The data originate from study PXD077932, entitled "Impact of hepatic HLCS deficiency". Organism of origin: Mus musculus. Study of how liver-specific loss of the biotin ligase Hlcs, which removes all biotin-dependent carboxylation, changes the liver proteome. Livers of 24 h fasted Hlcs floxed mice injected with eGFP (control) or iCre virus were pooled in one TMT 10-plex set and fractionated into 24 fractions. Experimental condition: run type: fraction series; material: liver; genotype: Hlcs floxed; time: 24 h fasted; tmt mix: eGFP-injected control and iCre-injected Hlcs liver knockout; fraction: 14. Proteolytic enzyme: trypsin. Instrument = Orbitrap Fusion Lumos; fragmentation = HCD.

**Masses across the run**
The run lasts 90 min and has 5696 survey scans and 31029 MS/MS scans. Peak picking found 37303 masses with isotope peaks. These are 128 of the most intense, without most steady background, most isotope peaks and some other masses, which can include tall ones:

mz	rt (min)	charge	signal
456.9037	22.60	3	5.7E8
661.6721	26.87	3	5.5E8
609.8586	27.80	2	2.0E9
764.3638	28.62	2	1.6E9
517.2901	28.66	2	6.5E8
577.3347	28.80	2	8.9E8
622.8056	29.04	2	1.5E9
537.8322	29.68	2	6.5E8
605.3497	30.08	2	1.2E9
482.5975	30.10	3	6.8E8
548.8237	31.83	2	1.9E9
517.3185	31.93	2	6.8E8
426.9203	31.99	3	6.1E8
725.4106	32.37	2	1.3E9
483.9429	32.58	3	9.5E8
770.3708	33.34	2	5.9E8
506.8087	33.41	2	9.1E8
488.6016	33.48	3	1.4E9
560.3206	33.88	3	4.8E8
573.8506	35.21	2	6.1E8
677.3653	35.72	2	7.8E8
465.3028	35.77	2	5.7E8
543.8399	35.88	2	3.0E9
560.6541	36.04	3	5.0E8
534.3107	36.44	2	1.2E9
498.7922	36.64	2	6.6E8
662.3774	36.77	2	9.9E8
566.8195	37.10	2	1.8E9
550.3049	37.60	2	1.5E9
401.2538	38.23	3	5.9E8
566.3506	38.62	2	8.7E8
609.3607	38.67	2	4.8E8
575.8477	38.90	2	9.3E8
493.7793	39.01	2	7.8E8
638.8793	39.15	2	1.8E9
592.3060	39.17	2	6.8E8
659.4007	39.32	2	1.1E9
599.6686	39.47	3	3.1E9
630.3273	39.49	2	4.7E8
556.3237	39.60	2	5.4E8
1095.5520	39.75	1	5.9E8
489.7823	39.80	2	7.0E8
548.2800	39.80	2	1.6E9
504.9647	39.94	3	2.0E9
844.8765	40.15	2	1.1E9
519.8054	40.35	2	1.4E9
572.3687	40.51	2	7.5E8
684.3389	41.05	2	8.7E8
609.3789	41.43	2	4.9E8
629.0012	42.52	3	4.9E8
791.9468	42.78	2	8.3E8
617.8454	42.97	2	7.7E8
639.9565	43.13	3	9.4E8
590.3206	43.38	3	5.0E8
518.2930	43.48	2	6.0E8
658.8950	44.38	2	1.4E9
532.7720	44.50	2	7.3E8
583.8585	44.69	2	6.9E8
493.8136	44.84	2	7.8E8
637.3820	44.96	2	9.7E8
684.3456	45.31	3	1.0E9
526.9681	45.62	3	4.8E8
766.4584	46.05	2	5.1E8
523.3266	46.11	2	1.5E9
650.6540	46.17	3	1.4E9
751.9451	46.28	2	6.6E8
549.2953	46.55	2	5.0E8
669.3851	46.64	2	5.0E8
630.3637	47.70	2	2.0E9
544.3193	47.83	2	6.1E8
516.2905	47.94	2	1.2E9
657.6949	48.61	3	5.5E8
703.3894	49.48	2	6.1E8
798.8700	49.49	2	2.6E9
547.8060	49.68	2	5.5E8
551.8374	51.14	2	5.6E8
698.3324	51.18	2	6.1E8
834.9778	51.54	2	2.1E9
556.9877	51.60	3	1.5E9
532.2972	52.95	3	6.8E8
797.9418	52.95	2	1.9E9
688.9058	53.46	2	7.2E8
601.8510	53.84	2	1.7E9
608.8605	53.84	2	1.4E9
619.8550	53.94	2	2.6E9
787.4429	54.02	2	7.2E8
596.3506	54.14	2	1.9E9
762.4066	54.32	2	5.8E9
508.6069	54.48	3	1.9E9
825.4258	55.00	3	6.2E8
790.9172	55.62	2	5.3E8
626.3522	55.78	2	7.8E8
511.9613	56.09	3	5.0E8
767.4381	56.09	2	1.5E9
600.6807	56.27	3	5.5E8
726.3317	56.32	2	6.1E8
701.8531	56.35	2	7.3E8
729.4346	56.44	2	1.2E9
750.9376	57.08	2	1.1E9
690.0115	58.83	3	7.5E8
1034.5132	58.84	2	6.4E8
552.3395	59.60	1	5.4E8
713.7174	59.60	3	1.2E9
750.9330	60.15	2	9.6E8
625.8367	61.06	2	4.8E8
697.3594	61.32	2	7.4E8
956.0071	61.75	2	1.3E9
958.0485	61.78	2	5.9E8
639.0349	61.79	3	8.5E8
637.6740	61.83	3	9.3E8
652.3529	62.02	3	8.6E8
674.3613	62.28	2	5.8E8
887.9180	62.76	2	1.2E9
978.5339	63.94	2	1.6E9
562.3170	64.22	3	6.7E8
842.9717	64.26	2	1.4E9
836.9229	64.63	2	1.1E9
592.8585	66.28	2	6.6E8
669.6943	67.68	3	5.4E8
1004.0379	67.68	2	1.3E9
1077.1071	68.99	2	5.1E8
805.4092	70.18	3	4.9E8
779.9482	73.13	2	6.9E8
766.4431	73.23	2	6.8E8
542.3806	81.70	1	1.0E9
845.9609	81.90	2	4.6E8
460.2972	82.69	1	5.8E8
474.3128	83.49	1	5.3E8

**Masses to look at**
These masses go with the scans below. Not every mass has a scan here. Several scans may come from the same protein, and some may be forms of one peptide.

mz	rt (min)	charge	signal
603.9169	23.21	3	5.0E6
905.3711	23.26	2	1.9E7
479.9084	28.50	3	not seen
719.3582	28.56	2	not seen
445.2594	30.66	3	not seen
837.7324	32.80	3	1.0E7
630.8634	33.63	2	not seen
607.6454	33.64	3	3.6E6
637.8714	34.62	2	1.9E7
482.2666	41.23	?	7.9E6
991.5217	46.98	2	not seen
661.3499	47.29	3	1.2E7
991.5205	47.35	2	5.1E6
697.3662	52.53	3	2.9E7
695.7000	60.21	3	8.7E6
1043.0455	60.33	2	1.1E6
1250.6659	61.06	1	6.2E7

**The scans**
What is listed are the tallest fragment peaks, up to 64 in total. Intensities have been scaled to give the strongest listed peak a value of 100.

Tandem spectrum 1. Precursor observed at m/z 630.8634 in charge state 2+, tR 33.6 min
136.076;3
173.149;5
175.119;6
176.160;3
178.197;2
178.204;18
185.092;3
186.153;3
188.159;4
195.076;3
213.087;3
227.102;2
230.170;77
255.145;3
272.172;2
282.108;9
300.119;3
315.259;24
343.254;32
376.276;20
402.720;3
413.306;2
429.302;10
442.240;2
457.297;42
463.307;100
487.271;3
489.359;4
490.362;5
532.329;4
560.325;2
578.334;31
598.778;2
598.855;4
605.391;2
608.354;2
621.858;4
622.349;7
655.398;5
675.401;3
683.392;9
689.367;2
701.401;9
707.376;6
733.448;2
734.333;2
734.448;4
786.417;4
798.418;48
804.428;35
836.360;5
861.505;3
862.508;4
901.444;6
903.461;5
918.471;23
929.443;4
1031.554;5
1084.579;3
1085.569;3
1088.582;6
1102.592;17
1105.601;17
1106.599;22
Annotation:
ion	m/z
y1 +K[+229.1629]	376.276
y2 +S	463.307
y3 +N[+0.9840]	578.334
y4 +E	707.376
y5 +P	804.428
y5++	402.720
y6 +N	918.471
b1 +[+229.1629]-I	343.254
b2 +N	457.297
b4 +PE	683.392
b5 +N[+0.9840]	798.418
y3-H2O	560.325
y4-H2O	689.367
y5-H2O	786.417
y6-NH3	901.444
a1	315.259
a2	429.302
a4	655.398
prec-H2O++	621.858
prec-NH3++	622.349
internal-PE	227.102
tag ion	230.170
Candidates, best first:
- [+229.1629]-INPEN[+0.9840]SK[+229.1629], probability 0.99
From: Nuclear migration protein nudC (Nudc, O35685)

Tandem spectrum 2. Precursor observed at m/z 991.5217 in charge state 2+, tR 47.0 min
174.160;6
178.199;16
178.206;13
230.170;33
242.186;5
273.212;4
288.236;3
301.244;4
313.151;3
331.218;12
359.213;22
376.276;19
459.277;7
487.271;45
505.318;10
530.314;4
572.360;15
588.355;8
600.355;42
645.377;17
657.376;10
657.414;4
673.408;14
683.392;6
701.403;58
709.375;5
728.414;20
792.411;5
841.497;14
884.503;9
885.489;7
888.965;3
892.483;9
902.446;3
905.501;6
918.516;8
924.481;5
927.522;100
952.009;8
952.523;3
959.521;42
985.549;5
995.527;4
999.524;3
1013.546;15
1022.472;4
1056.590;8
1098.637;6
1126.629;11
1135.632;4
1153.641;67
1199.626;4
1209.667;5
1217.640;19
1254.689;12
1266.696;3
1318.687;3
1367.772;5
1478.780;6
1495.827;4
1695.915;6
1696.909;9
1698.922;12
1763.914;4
Annotation:
ion	m/z
y1 +K[+229.1629]	376.276
y2 +E	505.318
y4 +GM[+15.9949]	709.375
b1 +[+229.1629]-E	359.213
b2 +Q	487.271
b3 +L	600.355
b4 +T	701.403
b6 +PS	885.489
b7 +Q	1013.546
b8 +L	1126.629
y3-CH4SO	588.355
y4-CH4SO	645.377
y5-CH4SO	792.411
y6-CH4SO	905.501
y9-CH4SO	1217.640
y10-CH4SO	1318.687
b4-H2O	683.392
b7-H2O	995.527
b9-CH4SO	1209.667
b10-CH4SO	1266.696
a1	331.218
a2	459.277
a3	572.360
a4	673.408
a7	985.549
a8	1098.637
prec-CH4SO++	959.521
internal-PSQ	313.151
tag ion	230.170
Candidates, best first:
- [+229.1629]-EQLTPSQLM[+15.9949]GM[+15.9949]EK[+229.1629], probability 0.99
From: Transcription factor A, mitochondrial (Tfam, P40630)

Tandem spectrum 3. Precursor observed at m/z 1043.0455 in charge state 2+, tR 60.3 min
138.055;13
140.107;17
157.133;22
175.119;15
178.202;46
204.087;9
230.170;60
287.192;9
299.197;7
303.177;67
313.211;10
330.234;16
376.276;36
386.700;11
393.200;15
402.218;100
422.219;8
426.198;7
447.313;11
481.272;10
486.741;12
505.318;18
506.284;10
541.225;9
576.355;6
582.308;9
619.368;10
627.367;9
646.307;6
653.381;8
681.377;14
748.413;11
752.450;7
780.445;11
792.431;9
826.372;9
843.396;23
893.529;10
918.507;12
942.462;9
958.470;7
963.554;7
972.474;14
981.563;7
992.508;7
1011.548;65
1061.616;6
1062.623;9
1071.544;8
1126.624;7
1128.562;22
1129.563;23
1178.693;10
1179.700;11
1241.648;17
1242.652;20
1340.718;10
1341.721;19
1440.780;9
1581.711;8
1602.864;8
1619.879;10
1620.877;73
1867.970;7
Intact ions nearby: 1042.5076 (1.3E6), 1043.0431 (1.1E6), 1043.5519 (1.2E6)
Annotation:
ion	m/z
y1 +R	175.119
y2 +Q	303.177
y8	843.396
y9 +V	942.462
y11 +SV	1128.562
y12 +L	1241.648
y13 +V	1340.718
b1 +[+229.1629]-G	287.192
b2 +D	402.218
b4 +PM[+15.9949]	646.307
y8-NH3	826.372
y16-CH4SO	1619.879
b4-CH4SO	582.308
b5-CH4SO	681.377
b6-CH4SO	780.445
b7-CH4SO	893.529
b10-CH4SO	1178.693
internal-PGAAE	426.198
internal-PGAAED	541.225
tag ion	230.170
y11 M+1	1129.563
b10-CH4SO M+1	1179.700
y12 M+1	1242.652
Candidates, best first:
- [+229.1629]-GDPM[+15.9949]VVLSVVPGAAEDQR, probability 0.99
From: Thioredoxin domain-containing protein 15 (Txndc15, Q6P6J9)

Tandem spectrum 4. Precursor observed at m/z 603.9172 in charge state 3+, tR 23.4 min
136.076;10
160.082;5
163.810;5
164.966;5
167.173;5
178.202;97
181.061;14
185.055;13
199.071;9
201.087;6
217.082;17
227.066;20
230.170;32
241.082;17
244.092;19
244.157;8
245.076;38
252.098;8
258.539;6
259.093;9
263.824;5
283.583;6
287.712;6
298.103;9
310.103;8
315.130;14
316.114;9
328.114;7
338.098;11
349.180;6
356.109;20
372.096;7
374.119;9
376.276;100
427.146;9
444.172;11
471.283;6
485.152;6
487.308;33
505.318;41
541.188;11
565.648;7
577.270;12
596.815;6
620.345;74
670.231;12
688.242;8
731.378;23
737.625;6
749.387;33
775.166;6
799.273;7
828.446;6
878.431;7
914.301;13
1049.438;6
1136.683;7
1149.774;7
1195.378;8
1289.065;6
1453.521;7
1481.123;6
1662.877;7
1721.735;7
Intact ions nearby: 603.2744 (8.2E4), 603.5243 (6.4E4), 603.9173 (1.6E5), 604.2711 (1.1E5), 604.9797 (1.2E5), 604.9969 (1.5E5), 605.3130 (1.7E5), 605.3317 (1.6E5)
Annotation:
ion	m/z
y1 +K[+229.1629]	376.276
y2 +E	505.318
y3 +D	620.345
y4 +E	749.387
y5 +E	878.431
b2 +QD	244.092
b3 +A	315.130
b4 +E	444.172
b6 +DE	688.242
y2-H2O	487.308
y2-H2O++	244.157
y4-H2O	731.378
b2-NH3	227.066
b3-NH3	298.103
b4-NH3	427.146
b5-H2O	541.188
b6-H2O	670.231
b7-H2O	799.273
b8-H2O	914.301
internal-AE	201.087
internal-ED-CO	217.082
internal-EE-H2O	241.082
internal-ED	245.076
internal-EE	259.093
internal-DAE	316.114
internal-EDE-H2O	356.109
internal-EDE	374.119
tag ion	230.170
Candidates, best first:
- QDAEDEEDEEDEK[+229.1629], probability 0.99
From: Nuclear migration protein nudC (Nudc, O35685)

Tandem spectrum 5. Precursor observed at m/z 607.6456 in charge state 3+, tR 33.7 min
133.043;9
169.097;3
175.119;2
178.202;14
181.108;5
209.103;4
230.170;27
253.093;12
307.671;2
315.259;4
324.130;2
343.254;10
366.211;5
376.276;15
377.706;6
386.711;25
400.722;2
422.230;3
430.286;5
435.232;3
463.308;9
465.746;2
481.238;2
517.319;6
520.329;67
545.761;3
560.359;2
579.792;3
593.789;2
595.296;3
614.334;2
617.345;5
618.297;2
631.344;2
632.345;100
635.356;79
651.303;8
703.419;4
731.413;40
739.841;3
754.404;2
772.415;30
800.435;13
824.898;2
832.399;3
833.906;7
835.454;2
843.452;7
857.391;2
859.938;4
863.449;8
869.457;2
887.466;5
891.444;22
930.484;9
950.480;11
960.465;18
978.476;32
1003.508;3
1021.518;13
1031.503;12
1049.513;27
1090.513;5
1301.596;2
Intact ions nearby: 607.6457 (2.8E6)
Annotation:
ion	m/z
y1 +K[+229.1629]	376.276
y2 +S	463.308
y3 +G	520.329
y4 +D	635.356
y5 +H	772.415
y5++	386.711
y6 +A	843.452
y6++	422.230
y7 +S	930.484
y7++	465.746
y8 +C[+57.0215]	1090.513
y8++	545.761
y9++ +V	595.296
y12++ +SSD	739.841
b1 +[+229.1629]-L	343.254
b2 +S	430.286
b3 +S	517.319
b4 +D	632.345
b5 +V	731.413
b6 +C[+57.0215]	891.444
b7 +S	978.476
b8 +A	1049.513
b9++ +H	593.789
b10 +D	1301.596
b10++	651.303
y4-H2O	617.345
y5-H2O	754.404
y5-H2O++	377.706
b4-H2O	614.334
b7-H2O	960.465
b8-H2O	1031.503
a1	315.259
a5	703.419
a6	863.449
a7	950.480
a8	1021.518
internal-AH-CO	181.108
internal-AH	209.103
internal-HD	253.093
internal-AHD	324.130
C(cam) immonium	133.043
tag ion	230.170
Candidates, best first:
- [+229.1629]-LSSDVC[+57.0215]SAHDGSK[+229.1629], probability 0.99
From: Cation-independent mannose-6-phosphate receptor (Igf2r, Q07113)

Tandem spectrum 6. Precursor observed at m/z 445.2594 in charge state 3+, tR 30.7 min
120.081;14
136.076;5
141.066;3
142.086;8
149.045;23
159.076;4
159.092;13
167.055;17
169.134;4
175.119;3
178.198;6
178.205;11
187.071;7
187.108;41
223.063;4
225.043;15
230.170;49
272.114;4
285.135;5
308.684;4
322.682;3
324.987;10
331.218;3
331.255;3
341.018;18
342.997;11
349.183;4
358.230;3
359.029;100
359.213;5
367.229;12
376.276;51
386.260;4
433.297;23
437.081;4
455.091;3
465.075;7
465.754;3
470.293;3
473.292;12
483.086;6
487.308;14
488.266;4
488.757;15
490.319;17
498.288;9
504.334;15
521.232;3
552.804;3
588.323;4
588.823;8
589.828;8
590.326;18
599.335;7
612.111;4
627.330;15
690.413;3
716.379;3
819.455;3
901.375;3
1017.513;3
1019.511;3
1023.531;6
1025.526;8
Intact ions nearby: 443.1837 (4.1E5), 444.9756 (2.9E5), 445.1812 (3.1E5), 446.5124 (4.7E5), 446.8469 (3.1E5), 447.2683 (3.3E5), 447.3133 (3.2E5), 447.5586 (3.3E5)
Annotation: no ion series assigned
Candidates, best first: none found

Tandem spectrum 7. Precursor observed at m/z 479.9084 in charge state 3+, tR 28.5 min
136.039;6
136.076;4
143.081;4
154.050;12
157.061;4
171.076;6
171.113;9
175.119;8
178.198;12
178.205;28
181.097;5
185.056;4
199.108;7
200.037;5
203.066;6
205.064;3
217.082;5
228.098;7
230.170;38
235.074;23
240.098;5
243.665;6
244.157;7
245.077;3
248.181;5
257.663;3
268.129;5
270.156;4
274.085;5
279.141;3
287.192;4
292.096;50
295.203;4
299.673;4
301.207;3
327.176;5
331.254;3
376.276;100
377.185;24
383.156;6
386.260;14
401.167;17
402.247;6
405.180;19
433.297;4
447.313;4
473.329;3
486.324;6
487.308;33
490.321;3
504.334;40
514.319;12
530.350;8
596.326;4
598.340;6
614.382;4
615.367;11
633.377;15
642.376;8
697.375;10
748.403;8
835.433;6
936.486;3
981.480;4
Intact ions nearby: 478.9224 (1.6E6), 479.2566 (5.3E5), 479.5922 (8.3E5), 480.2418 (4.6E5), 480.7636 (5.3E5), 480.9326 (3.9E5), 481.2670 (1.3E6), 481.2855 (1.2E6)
Annotation:
ion	m/z
y1 +K[+229.1629]	376.276
y2 +Q	504.334
y3 +E	633.377
y4 +D	748.403
y5 +S	835.433
y6 +T	936.486
b2 +SM[+15.9949]	235.074
b3 +G	292.096
b4 +L	405.180
y2-H2O	486.324
y2-NH3	487.308
y2-NH3++	244.157
y3-H2O	615.367
b2-CH4SO	171.076
b3-CH4SO	228.098
b3-H2O	274.085
a4	377.185
internal-GL	171.113
internal-PT-H2O	181.097
internal-SD-H2O	185.056
internal-PT	199.108
internal-SD	203.066
internal-M[+15.9949]G	205.064
internal-DE-CO	217.082
internal-DE	245.077
internal-PTSD	401.167
tag ion	230.170
Candidates, best first:
- SM[+15.9949]GLPTSDEQK[+229.1629], probability 0.99
From: Nuclear migration protein nudC (Nudc, O35685)

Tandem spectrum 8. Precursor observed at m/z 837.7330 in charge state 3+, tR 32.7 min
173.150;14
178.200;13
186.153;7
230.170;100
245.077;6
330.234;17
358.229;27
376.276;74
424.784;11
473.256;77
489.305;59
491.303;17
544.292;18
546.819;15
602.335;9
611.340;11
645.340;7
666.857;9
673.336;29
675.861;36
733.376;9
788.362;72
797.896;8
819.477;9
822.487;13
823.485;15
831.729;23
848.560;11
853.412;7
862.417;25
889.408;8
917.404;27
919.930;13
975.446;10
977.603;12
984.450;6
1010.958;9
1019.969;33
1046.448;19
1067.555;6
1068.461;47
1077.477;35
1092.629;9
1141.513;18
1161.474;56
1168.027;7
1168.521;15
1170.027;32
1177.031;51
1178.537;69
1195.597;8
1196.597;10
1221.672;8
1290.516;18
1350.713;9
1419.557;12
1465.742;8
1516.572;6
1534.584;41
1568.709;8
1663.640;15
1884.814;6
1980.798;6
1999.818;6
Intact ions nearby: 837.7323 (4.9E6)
Annotation:
ion	m/z
y1 +K[+229.1629]	376.276
y2 +D	491.303
y3 +K[+229.1629]	848.560
y3++	424.784
y4 +E	977.603
y4++	489.305
y5 +D	1092.629
y5++	546.819
y6 +E	1221.672
y6++	611.340
y7 +E	1350.713
y7++	675.861
y8 +D	1465.742
y8++	733.376
y9++ +E	797.896
y10++ +E	862.417
y11++ +D	919.930
y12++ +E	984.450
y13++ +A	1019.969
y14++ +D	1077.477
b1 +[+229.1629]-Q	358.229
b2 +D	473.256
b3 +A	544.292
b4 +E	673.336
b5 +D	788.362
b6 +E	917.404
b7 +E	1046.448
b8 +D	1161.474
b9 +E	1290.516
b10 +E	1419.557
b11 +D	1534.584
b12 +E	1663.640
b14++ +K[+229.1629]D	1068.461
y6-H2O++	602.335
y7-H2O++	666.857
y10-H2O++	853.412
y12-H2O++	975.446
b11-H2O	1516.572
a1	330.234
a4	645.340
a6	889.408
prec-H2O+++	831.729
internal-ED	245.077
tag ion	230.170
Candidates, best first:
- [+229.1629]-QDAEDEEDEEDEK[+229.1629]DK[+229.1629], probability 0.99
From: Nuclear migration protein nudC (Nudc, O35685)

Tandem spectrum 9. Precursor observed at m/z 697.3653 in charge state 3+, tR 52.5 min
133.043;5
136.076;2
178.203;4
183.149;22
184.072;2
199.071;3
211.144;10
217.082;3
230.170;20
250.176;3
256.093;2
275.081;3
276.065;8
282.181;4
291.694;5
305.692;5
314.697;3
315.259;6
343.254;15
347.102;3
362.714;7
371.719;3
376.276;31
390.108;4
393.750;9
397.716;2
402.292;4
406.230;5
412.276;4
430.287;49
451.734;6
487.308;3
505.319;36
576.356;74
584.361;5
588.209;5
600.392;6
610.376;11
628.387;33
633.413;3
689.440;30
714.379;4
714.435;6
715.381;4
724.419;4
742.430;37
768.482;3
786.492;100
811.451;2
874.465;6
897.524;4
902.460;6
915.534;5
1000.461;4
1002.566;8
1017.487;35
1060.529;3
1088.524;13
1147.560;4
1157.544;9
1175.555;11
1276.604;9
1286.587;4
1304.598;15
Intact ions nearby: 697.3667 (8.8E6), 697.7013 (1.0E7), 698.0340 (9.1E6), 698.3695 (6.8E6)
Annotation: no ion series assigned
Candidates, best first: unidentified

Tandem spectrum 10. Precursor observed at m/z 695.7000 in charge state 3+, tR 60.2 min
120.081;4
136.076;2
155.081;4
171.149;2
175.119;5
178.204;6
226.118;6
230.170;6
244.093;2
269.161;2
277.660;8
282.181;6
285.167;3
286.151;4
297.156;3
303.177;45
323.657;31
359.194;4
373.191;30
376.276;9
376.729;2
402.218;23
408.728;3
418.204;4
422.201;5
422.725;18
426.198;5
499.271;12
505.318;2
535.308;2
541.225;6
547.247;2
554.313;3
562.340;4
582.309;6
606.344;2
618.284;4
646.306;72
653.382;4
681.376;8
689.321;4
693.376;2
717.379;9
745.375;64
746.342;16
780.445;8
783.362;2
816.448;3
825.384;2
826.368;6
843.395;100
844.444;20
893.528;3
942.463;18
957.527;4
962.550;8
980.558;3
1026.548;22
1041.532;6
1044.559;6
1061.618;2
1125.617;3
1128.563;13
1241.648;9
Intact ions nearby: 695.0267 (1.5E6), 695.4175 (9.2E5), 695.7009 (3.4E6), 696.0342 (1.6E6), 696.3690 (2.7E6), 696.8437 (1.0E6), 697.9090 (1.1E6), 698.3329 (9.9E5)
The same neutral mass as scan 3, at another charge and at about the same time. Recurring here: scan 3's b2, b4, y1, y2, y8, y9, y11 and y12.
Annotation:
ion	m/z
y1 +R	175.119
y2 +Q	303.177
y3 +D	418.204
y4 +E	547.247
y5 +A	618.284
y6 +A	689.321
y7 +G	746.342
y8 +P	843.395
y8++	422.201
y9 +V	942.463
y10 +V	1041.532
y11 +S	1128.563
y12 +L	1241.648
b2 +[+229.1629]-GD	402.218
b3 +P	499.271
b4 +M[+15.9949]	646.306
b5 +V	745.375
b6 +V	844.444
b7 +L	957.527
b8 +S	1044.559
y2-H2O	285.167
y2-NH3	286.151
y8-H2O	825.384
y8-NH3	826.368
b4-CH4SO	582.309
b5-CH4SO	681.376
b6-CH4SO	780.445
b7-CH4SO	893.528
b8-CH4SO	980.558
b8-H2O	1026.548
b9-H2O	1125.617
a5	717.379
a6	816.448
internal-PG	155.081
internal-PGA	226.118
internal-DQ	244.093
internal-PGAA	297.156
internal-PGAAE	426.198
internal-PGAAED	541.225
tag ion	230.170
Candidates, best first:
- [+229.1629]-GDPM[+15.9949]VVLSVVPGAAEDQR, probability 0.99
From: Thioredoxin domain-containing protein 15 (Txndc15, Q6P6J9)

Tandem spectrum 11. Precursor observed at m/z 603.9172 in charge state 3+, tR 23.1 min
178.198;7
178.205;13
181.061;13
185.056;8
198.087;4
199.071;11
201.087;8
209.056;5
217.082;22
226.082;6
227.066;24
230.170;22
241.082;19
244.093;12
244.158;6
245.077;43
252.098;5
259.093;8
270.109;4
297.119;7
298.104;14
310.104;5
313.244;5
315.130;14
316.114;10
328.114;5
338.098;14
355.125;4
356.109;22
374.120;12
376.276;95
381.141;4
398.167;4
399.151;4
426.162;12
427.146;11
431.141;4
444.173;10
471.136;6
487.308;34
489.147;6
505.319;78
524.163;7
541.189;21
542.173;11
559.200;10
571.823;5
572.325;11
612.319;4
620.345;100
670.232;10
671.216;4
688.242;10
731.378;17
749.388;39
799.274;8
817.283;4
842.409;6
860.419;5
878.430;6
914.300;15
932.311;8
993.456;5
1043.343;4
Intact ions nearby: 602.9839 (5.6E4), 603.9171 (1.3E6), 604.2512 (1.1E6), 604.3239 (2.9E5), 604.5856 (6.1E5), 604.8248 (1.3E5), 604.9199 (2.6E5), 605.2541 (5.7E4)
Same precursor as scan 4 and at about the same time. Recurring here: scan 4's b3, b4, b6, y1, y2, y3, y4 and y5.
Annotation:
ion	m/z
y1 +K[+229.1629]	376.276
y2 +E	505.319
y3 +D	620.345
y4 +E	749.388
y5 +E	878.430
y6 +D	993.456
b2 +QD	244.093
b3 +A	315.130
b4 +E	444.173
b5 +D	559.200
b6 +E	688.242
b7 +E	817.283
b8 +D	932.311
y2-H2O	487.308
y2-H2O++	244.158
y4-H2O	731.378
y5-H2O	860.419
b2-H2O	226.082
b2-NH3	227.066
b3-H2O	297.119
b3-NH3	298.104
b4-H2O	426.162
b4-NH3	427.146
b5-H2O	541.189
b5-NH3	542.173
b6-H2O	670.232
b6-NH3	671.216
b7-H2O	799.274
b8-H2O	914.300
b9-H2O	1043.343
internal-AE	201.087
internal-ED-CO	217.082
internal-EE-H2O	241.082
internal-ED	245.077
internal-EE	259.093
internal-DAE	316.114
internal-EDE-H2O	356.109
internal-EDE	374.120
internal-DAED	431.141
internal-DEED	489.147
tag ion	230.170
Candidates, best first:
- QDAEDEEDEEDEK[+229.1629], probability 0.99
From: Nuclear migration protein nudC (Nudc, O35685)

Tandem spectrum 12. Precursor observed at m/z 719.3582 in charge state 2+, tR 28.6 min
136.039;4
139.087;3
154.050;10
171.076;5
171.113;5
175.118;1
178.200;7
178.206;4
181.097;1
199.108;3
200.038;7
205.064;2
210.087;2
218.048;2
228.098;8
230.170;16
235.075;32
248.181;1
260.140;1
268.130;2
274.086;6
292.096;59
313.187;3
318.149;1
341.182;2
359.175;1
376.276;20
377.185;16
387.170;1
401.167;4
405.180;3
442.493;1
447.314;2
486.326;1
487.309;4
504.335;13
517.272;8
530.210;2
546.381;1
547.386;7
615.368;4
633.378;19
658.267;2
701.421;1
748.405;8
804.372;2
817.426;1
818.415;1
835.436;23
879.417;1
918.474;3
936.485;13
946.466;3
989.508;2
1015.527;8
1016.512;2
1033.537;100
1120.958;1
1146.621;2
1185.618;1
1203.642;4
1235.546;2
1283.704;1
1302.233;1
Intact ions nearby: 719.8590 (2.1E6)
Same neutral mass as scan 7, in a different charge state and at about the same time. The peaks in common include scan 7's b3, b4, y1, y2, y3, y4, y5 and y6.
Annotation:
ion	m/z
y1 +K[+229.1629]	376.276
y2 +Q	504.335
y3 +E	633.378
y4 +D	748.405
y5 +S	835.436
y6 +T	936.485
y7 +P	1033.537
y7++	517.272
y8 +L	1146.621
y9 +G	1203.642
b2 +SM[+15.9949]	235.075
b3 +G	292.096
b4 +L	405.180
y2-H2O	486.326
y2-NH3	487.309
y3-H2O	615.368
y5-H2O	817.426
y5-NH3	818.415
y6-H2O	918.474
y7-H2O	1015.527
y7-NH3	1016.512
b2-CH4SO	171.076
b3-CH4SO	228.098
b3-H2O	274.086
b4-CH4SO	341.182
b4-H2O	387.170
a4	377.185
internal-GL	171.113
internal-PT-H2O	181.097
internal-PT	199.108
internal-M[+15.9949]G	205.064
internal-M[+15.9949]GL	318.149
internal-PTSD	401.167
internal-PTSDE	530.210
internal-PTSDEQ	658.267
tag ion	230.170
Candidates, best first:
- SM[+15.9949]GLPTSDEQK[+229.1629], probability 0.99
From: Nuclear migration protein nudC (Nudc, O35685)

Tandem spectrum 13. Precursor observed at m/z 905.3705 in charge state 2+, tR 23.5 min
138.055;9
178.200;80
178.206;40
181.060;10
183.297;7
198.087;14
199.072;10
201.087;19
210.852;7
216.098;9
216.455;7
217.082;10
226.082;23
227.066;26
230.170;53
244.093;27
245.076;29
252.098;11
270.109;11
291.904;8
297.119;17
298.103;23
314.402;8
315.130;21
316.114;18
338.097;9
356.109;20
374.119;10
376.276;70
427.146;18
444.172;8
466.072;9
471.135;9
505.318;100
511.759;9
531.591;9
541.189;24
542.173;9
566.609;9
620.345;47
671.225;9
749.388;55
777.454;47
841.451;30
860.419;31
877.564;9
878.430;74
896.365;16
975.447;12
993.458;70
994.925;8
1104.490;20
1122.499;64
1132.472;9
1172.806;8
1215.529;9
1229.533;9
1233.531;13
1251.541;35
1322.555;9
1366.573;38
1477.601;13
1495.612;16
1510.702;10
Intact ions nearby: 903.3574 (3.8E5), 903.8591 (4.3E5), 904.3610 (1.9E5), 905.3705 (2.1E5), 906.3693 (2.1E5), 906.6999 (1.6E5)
The same neutral mass as scan 4, at another charge and at about the same time. Shared peaks include that scan's b2, b3, b4, y1, y2, y3, y4 and y5.
Annotation:
ion	m/z
y1 +K[+229.1629]	376.276
y2 +E	505.318
y3 +D	620.345
y4 +E	749.388
y5 +E	878.430
y6 +D	993.458
y7 +E	1122.499
y8 +E	1251.541
y9 +D	1366.573
y10 +E	1495.612
b2 +QD	244.093
b3 +A	315.130
b4 +E	444.172
y5-H2O	860.419
y6-H2O	975.447
y7-H2O	1104.490
y8-H2O	1233.531
y10-H2O	1477.601
b2-H2O	226.082
b2-NH3	227.066
b3-H2O	297.119
b3-NH3	298.103
b4-NH3	427.146
b5-H2O	541.189
b5-NH3	542.173
a2	216.098
prec-H2O++	896.365
internal-AE	201.087
internal-ED-CO	217.082
internal-ED	245.076
internal-DAE	316.114
internal-EDE-H2O	356.109
internal-EDE	374.119
tag ion	230.170
Candidates, best first:
- QDAEDEEDEEDEK[+229.1629], probability 0.99
From: Nuclear migration protein nudC (Nudc, O35685)

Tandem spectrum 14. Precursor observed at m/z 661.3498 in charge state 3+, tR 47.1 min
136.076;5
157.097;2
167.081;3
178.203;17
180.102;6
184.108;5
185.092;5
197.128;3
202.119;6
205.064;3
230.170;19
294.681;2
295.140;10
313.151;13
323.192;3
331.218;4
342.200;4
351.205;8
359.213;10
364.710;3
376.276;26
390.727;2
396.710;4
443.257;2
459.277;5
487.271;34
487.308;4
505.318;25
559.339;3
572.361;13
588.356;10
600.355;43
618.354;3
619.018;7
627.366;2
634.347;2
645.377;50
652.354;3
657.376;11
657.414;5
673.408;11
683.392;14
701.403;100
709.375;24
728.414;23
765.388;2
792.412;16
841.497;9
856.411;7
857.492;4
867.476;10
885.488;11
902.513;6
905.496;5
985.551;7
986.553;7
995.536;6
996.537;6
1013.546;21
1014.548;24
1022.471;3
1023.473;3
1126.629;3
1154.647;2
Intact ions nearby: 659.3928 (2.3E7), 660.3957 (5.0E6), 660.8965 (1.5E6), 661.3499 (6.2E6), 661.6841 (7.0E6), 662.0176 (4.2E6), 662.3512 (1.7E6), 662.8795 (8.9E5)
The same neutral mass as scan 2, in a different charge state and at about the same time. Shared peaks include that scan's b3, b4, b6, b7, b8, y1, y2 and y4.
Annotation:
ion	m/z
y1 +K[+229.1629]	376.276
y2 +E	505.318
y3 +M[+15.9949]	652.354
y4 +G	709.375
y5 +M[+15.9949]	856.411
b1 +[+229.1629]-E	359.213
b2 +Q	487.271
b3 +L	600.355
b4 +T	701.403
b6 +PS	885.488
b7 +Q	1013.546
b8 +L	1126.629
y2-H2O	487.308
y3-CH4SO	588.356
y3-H2O	634.347
y4-CH4SO	645.377
y5-CH4SO	792.412
y6-CH4SO	905.496
b4-H2O	683.392
b6-H2O	867.476
b7-H2O	995.536
a1	331.218
a2	459.277
a3	572.361
a4	673.408
a6	857.492
a7	985.551
internal-PS-CO	157.097
internal-PS-H2O	167.081
internal-PS	185.092
internal-M[+15.9949]G	205.064
internal-PSQ-H2O	295.140
internal-PSQ	313.151
tag ion	230.170
a7 M+1	986.553
b7-H2O M+1	996.537
b7 M+1	1014.548
Candidates, best first:
- [+229.1629]-EQLTPSQLM[+15.9949]GM[+15.9949]EK[+229.1629], probability 0.99
From: Transcription factor A, mitochondrial (Tfam, P40630)

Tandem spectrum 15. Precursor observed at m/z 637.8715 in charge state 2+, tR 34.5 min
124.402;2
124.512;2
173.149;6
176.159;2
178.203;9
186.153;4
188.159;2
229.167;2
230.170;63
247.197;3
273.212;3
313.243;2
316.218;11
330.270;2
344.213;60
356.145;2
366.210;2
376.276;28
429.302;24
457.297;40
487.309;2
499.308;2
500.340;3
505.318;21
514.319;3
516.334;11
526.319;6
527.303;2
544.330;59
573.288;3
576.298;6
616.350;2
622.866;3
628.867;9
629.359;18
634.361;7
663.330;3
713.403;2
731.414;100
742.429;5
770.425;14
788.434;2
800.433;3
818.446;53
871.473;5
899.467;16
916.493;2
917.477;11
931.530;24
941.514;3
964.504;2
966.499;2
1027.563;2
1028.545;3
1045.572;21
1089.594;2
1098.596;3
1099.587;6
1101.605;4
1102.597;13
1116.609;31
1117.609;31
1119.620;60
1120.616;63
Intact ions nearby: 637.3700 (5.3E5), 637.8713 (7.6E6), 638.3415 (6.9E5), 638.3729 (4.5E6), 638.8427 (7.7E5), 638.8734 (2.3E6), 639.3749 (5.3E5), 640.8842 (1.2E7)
Annotation:
ion	m/z
y1 +K[+229.1629]	376.276
y2 +E	505.318
y3 +E	634.361
y4 +P	731.414
y4++	366.210
y5 +S	818.446
y6 +L	931.530
b1 +[+229.1629]-N	344.213
b2 +L	457.297
b3 +S	544.330
b5 +PE	770.425
b6 +E	899.467
y2-H2O	487.309
y3-H2O	616.350
y4-H2O	713.403
y5-H2O	800.433
b3-H2O	526.319
b3-NH3	527.303
a1	316.218
a2	429.302
a3	516.334
a5	742.429
a6	871.473
prec-H2O++	628.867
prec-NH3++	629.359
internal-PEE	356.145
tag ion	230.170
Candidates, best first:
- [+229.1629]-NLSPEEK[+229.1629], probability 0.90
- [+229.1629]-NISPEEK[+229.1629], probability 0.10
From: Transcription factor A, mitochondrial (Tfam, P40630) (or a close relative)

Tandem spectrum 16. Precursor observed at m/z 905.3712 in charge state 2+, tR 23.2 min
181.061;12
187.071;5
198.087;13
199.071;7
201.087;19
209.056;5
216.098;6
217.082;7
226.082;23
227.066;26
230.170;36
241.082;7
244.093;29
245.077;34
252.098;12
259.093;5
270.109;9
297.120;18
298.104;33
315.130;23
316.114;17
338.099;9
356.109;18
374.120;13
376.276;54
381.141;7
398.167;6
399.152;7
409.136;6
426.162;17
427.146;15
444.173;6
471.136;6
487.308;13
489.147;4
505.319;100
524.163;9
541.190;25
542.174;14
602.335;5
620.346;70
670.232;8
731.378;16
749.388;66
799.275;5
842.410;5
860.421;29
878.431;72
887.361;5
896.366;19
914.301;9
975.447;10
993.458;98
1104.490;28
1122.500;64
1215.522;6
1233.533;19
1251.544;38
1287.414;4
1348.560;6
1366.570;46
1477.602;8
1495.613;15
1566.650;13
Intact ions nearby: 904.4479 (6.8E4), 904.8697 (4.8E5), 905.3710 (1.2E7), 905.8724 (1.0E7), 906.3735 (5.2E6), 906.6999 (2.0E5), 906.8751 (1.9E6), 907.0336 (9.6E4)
Same precursor as scan 13 and at about the same time. The peaks in common include that scan's y3, y4, y5, y6, y7, y8, y9 and y10.
Annotation:
ion	m/z
y1 +K[+229.1629]	376.276
y2 +E	505.319
y3 +D	620.346
y4 +E	749.388
y5 +E	878.431
y6 +D	993.458
y7 +E	1122.500
y8 +E	1251.544
y9 +D	1366.570
y10 +E	1495.613
y11 +A	1566.650
b2 +QD	244.093
b3 +A	315.130
b4 +E	444.173
y2-H2O	487.308
y3-H2O	602.335
y4-H2O	731.378
y5-H2O	860.421
y6-H2O	975.447
y7-H2O	1104.490
y8-H2O	1233.533
y9-H2O	1348.560
y10-H2O	1477.602
b2-H2O	226.082
b2-NH3	227.066
b3-H2O	297.120
b3-NH3	298.104
b4-H2O	426.162
b4-NH3	427.146
b5-H2O	541.190
b5-NH3	542.174
b6-H2O	670.232
b7-H2O	799.275
b8-H2O	914.301
b11-H2O	1287.414
a2	216.098
prec-H2O++	896.366
internal-DA	187.071
internal-AE	201.087
internal-ED-CO	217.082
internal-EE-H2O	241.082
internal-ED	245.077
internal-EE	259.093
internal-DAE	316.114
internal-EDE-H2O	356.109
internal-EDE	374.120
internal-DEED	489.147
tag ion	230.170
Candidates, best first:
- QDAEDEEDEEDEK[+229.1629], probability 0.99
From: Nuclear migration protein nudC (Nudc, O35685)

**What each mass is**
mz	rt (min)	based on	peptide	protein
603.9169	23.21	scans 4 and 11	QDAEDEEDEEDEK[+229.1629]	Nudc
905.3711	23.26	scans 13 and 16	QDAEDEEDEEDEK[+229.1629]	Nudc
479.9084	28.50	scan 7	SM[+15.9949]GLPTSDEQK[+229.1629]	Nudc
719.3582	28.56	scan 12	SM[+15.9949]GLPTSDEQK[+229.1629]	Nudc
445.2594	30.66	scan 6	unlabelled	-
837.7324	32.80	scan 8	[+229.1629]-QDAEDEEDEEDEK[+229.1629]DK[+229.1629]	Nudc
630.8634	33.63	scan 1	[+229.1629]-INPEN[+0.9840]SK[+229.1629]	Nudc
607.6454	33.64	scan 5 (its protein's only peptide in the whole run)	[+229.1629]-LSSDVC[+57.0215]SAHDGSK[+229.1629]	Igf2r (rests on one peptide)
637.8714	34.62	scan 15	[+229.1629]-NLSPEEK[+229.1629]	Tfam (or a close relative)
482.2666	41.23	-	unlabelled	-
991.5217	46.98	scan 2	[+229.1629]-EQLTPSQLM[+15.9949]GM[+15.9949]EK[+229.1629]	Tfam
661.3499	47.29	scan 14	[+229.1629]-EQLTPSQLM[+15.9949]GM[+15.9949]EK[+229.1629]	Tfam
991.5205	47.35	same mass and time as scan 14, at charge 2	[+229.1629]-EQLTPSQLM[+15.9949]GM[+15.9949]EK[+229.1629]	Tfam
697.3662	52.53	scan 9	unlabelled	-
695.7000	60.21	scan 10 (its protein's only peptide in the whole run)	[+229.1629]-GDPM[+15.9949]VVLSVVPGAAEDQR	Txndc15 (rests on one peptide)
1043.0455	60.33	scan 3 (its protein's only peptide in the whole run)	[+229.1629]-GDPM[+15.9949]VVLSVVPGAAEDQR	Txndc15 (rests on one peptide)
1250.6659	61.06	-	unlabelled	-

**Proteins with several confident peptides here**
- Scans 1, 4, 7, 8, 11, 12, 13 and 16: 4 peptides of Nuclear migration protein nudC (Nudc, O35685). These scans cover residues 143-157, 270-276 and 299-309 of its 332 residues.
- Scans 2, 14 and 15: 2 peptides of Transcription factor A, mitochondrial (Tfam, P40630). These scans cover residues 118-130 and 190-196 of its 243 residues. 1 of the peptides could also come from a close relative.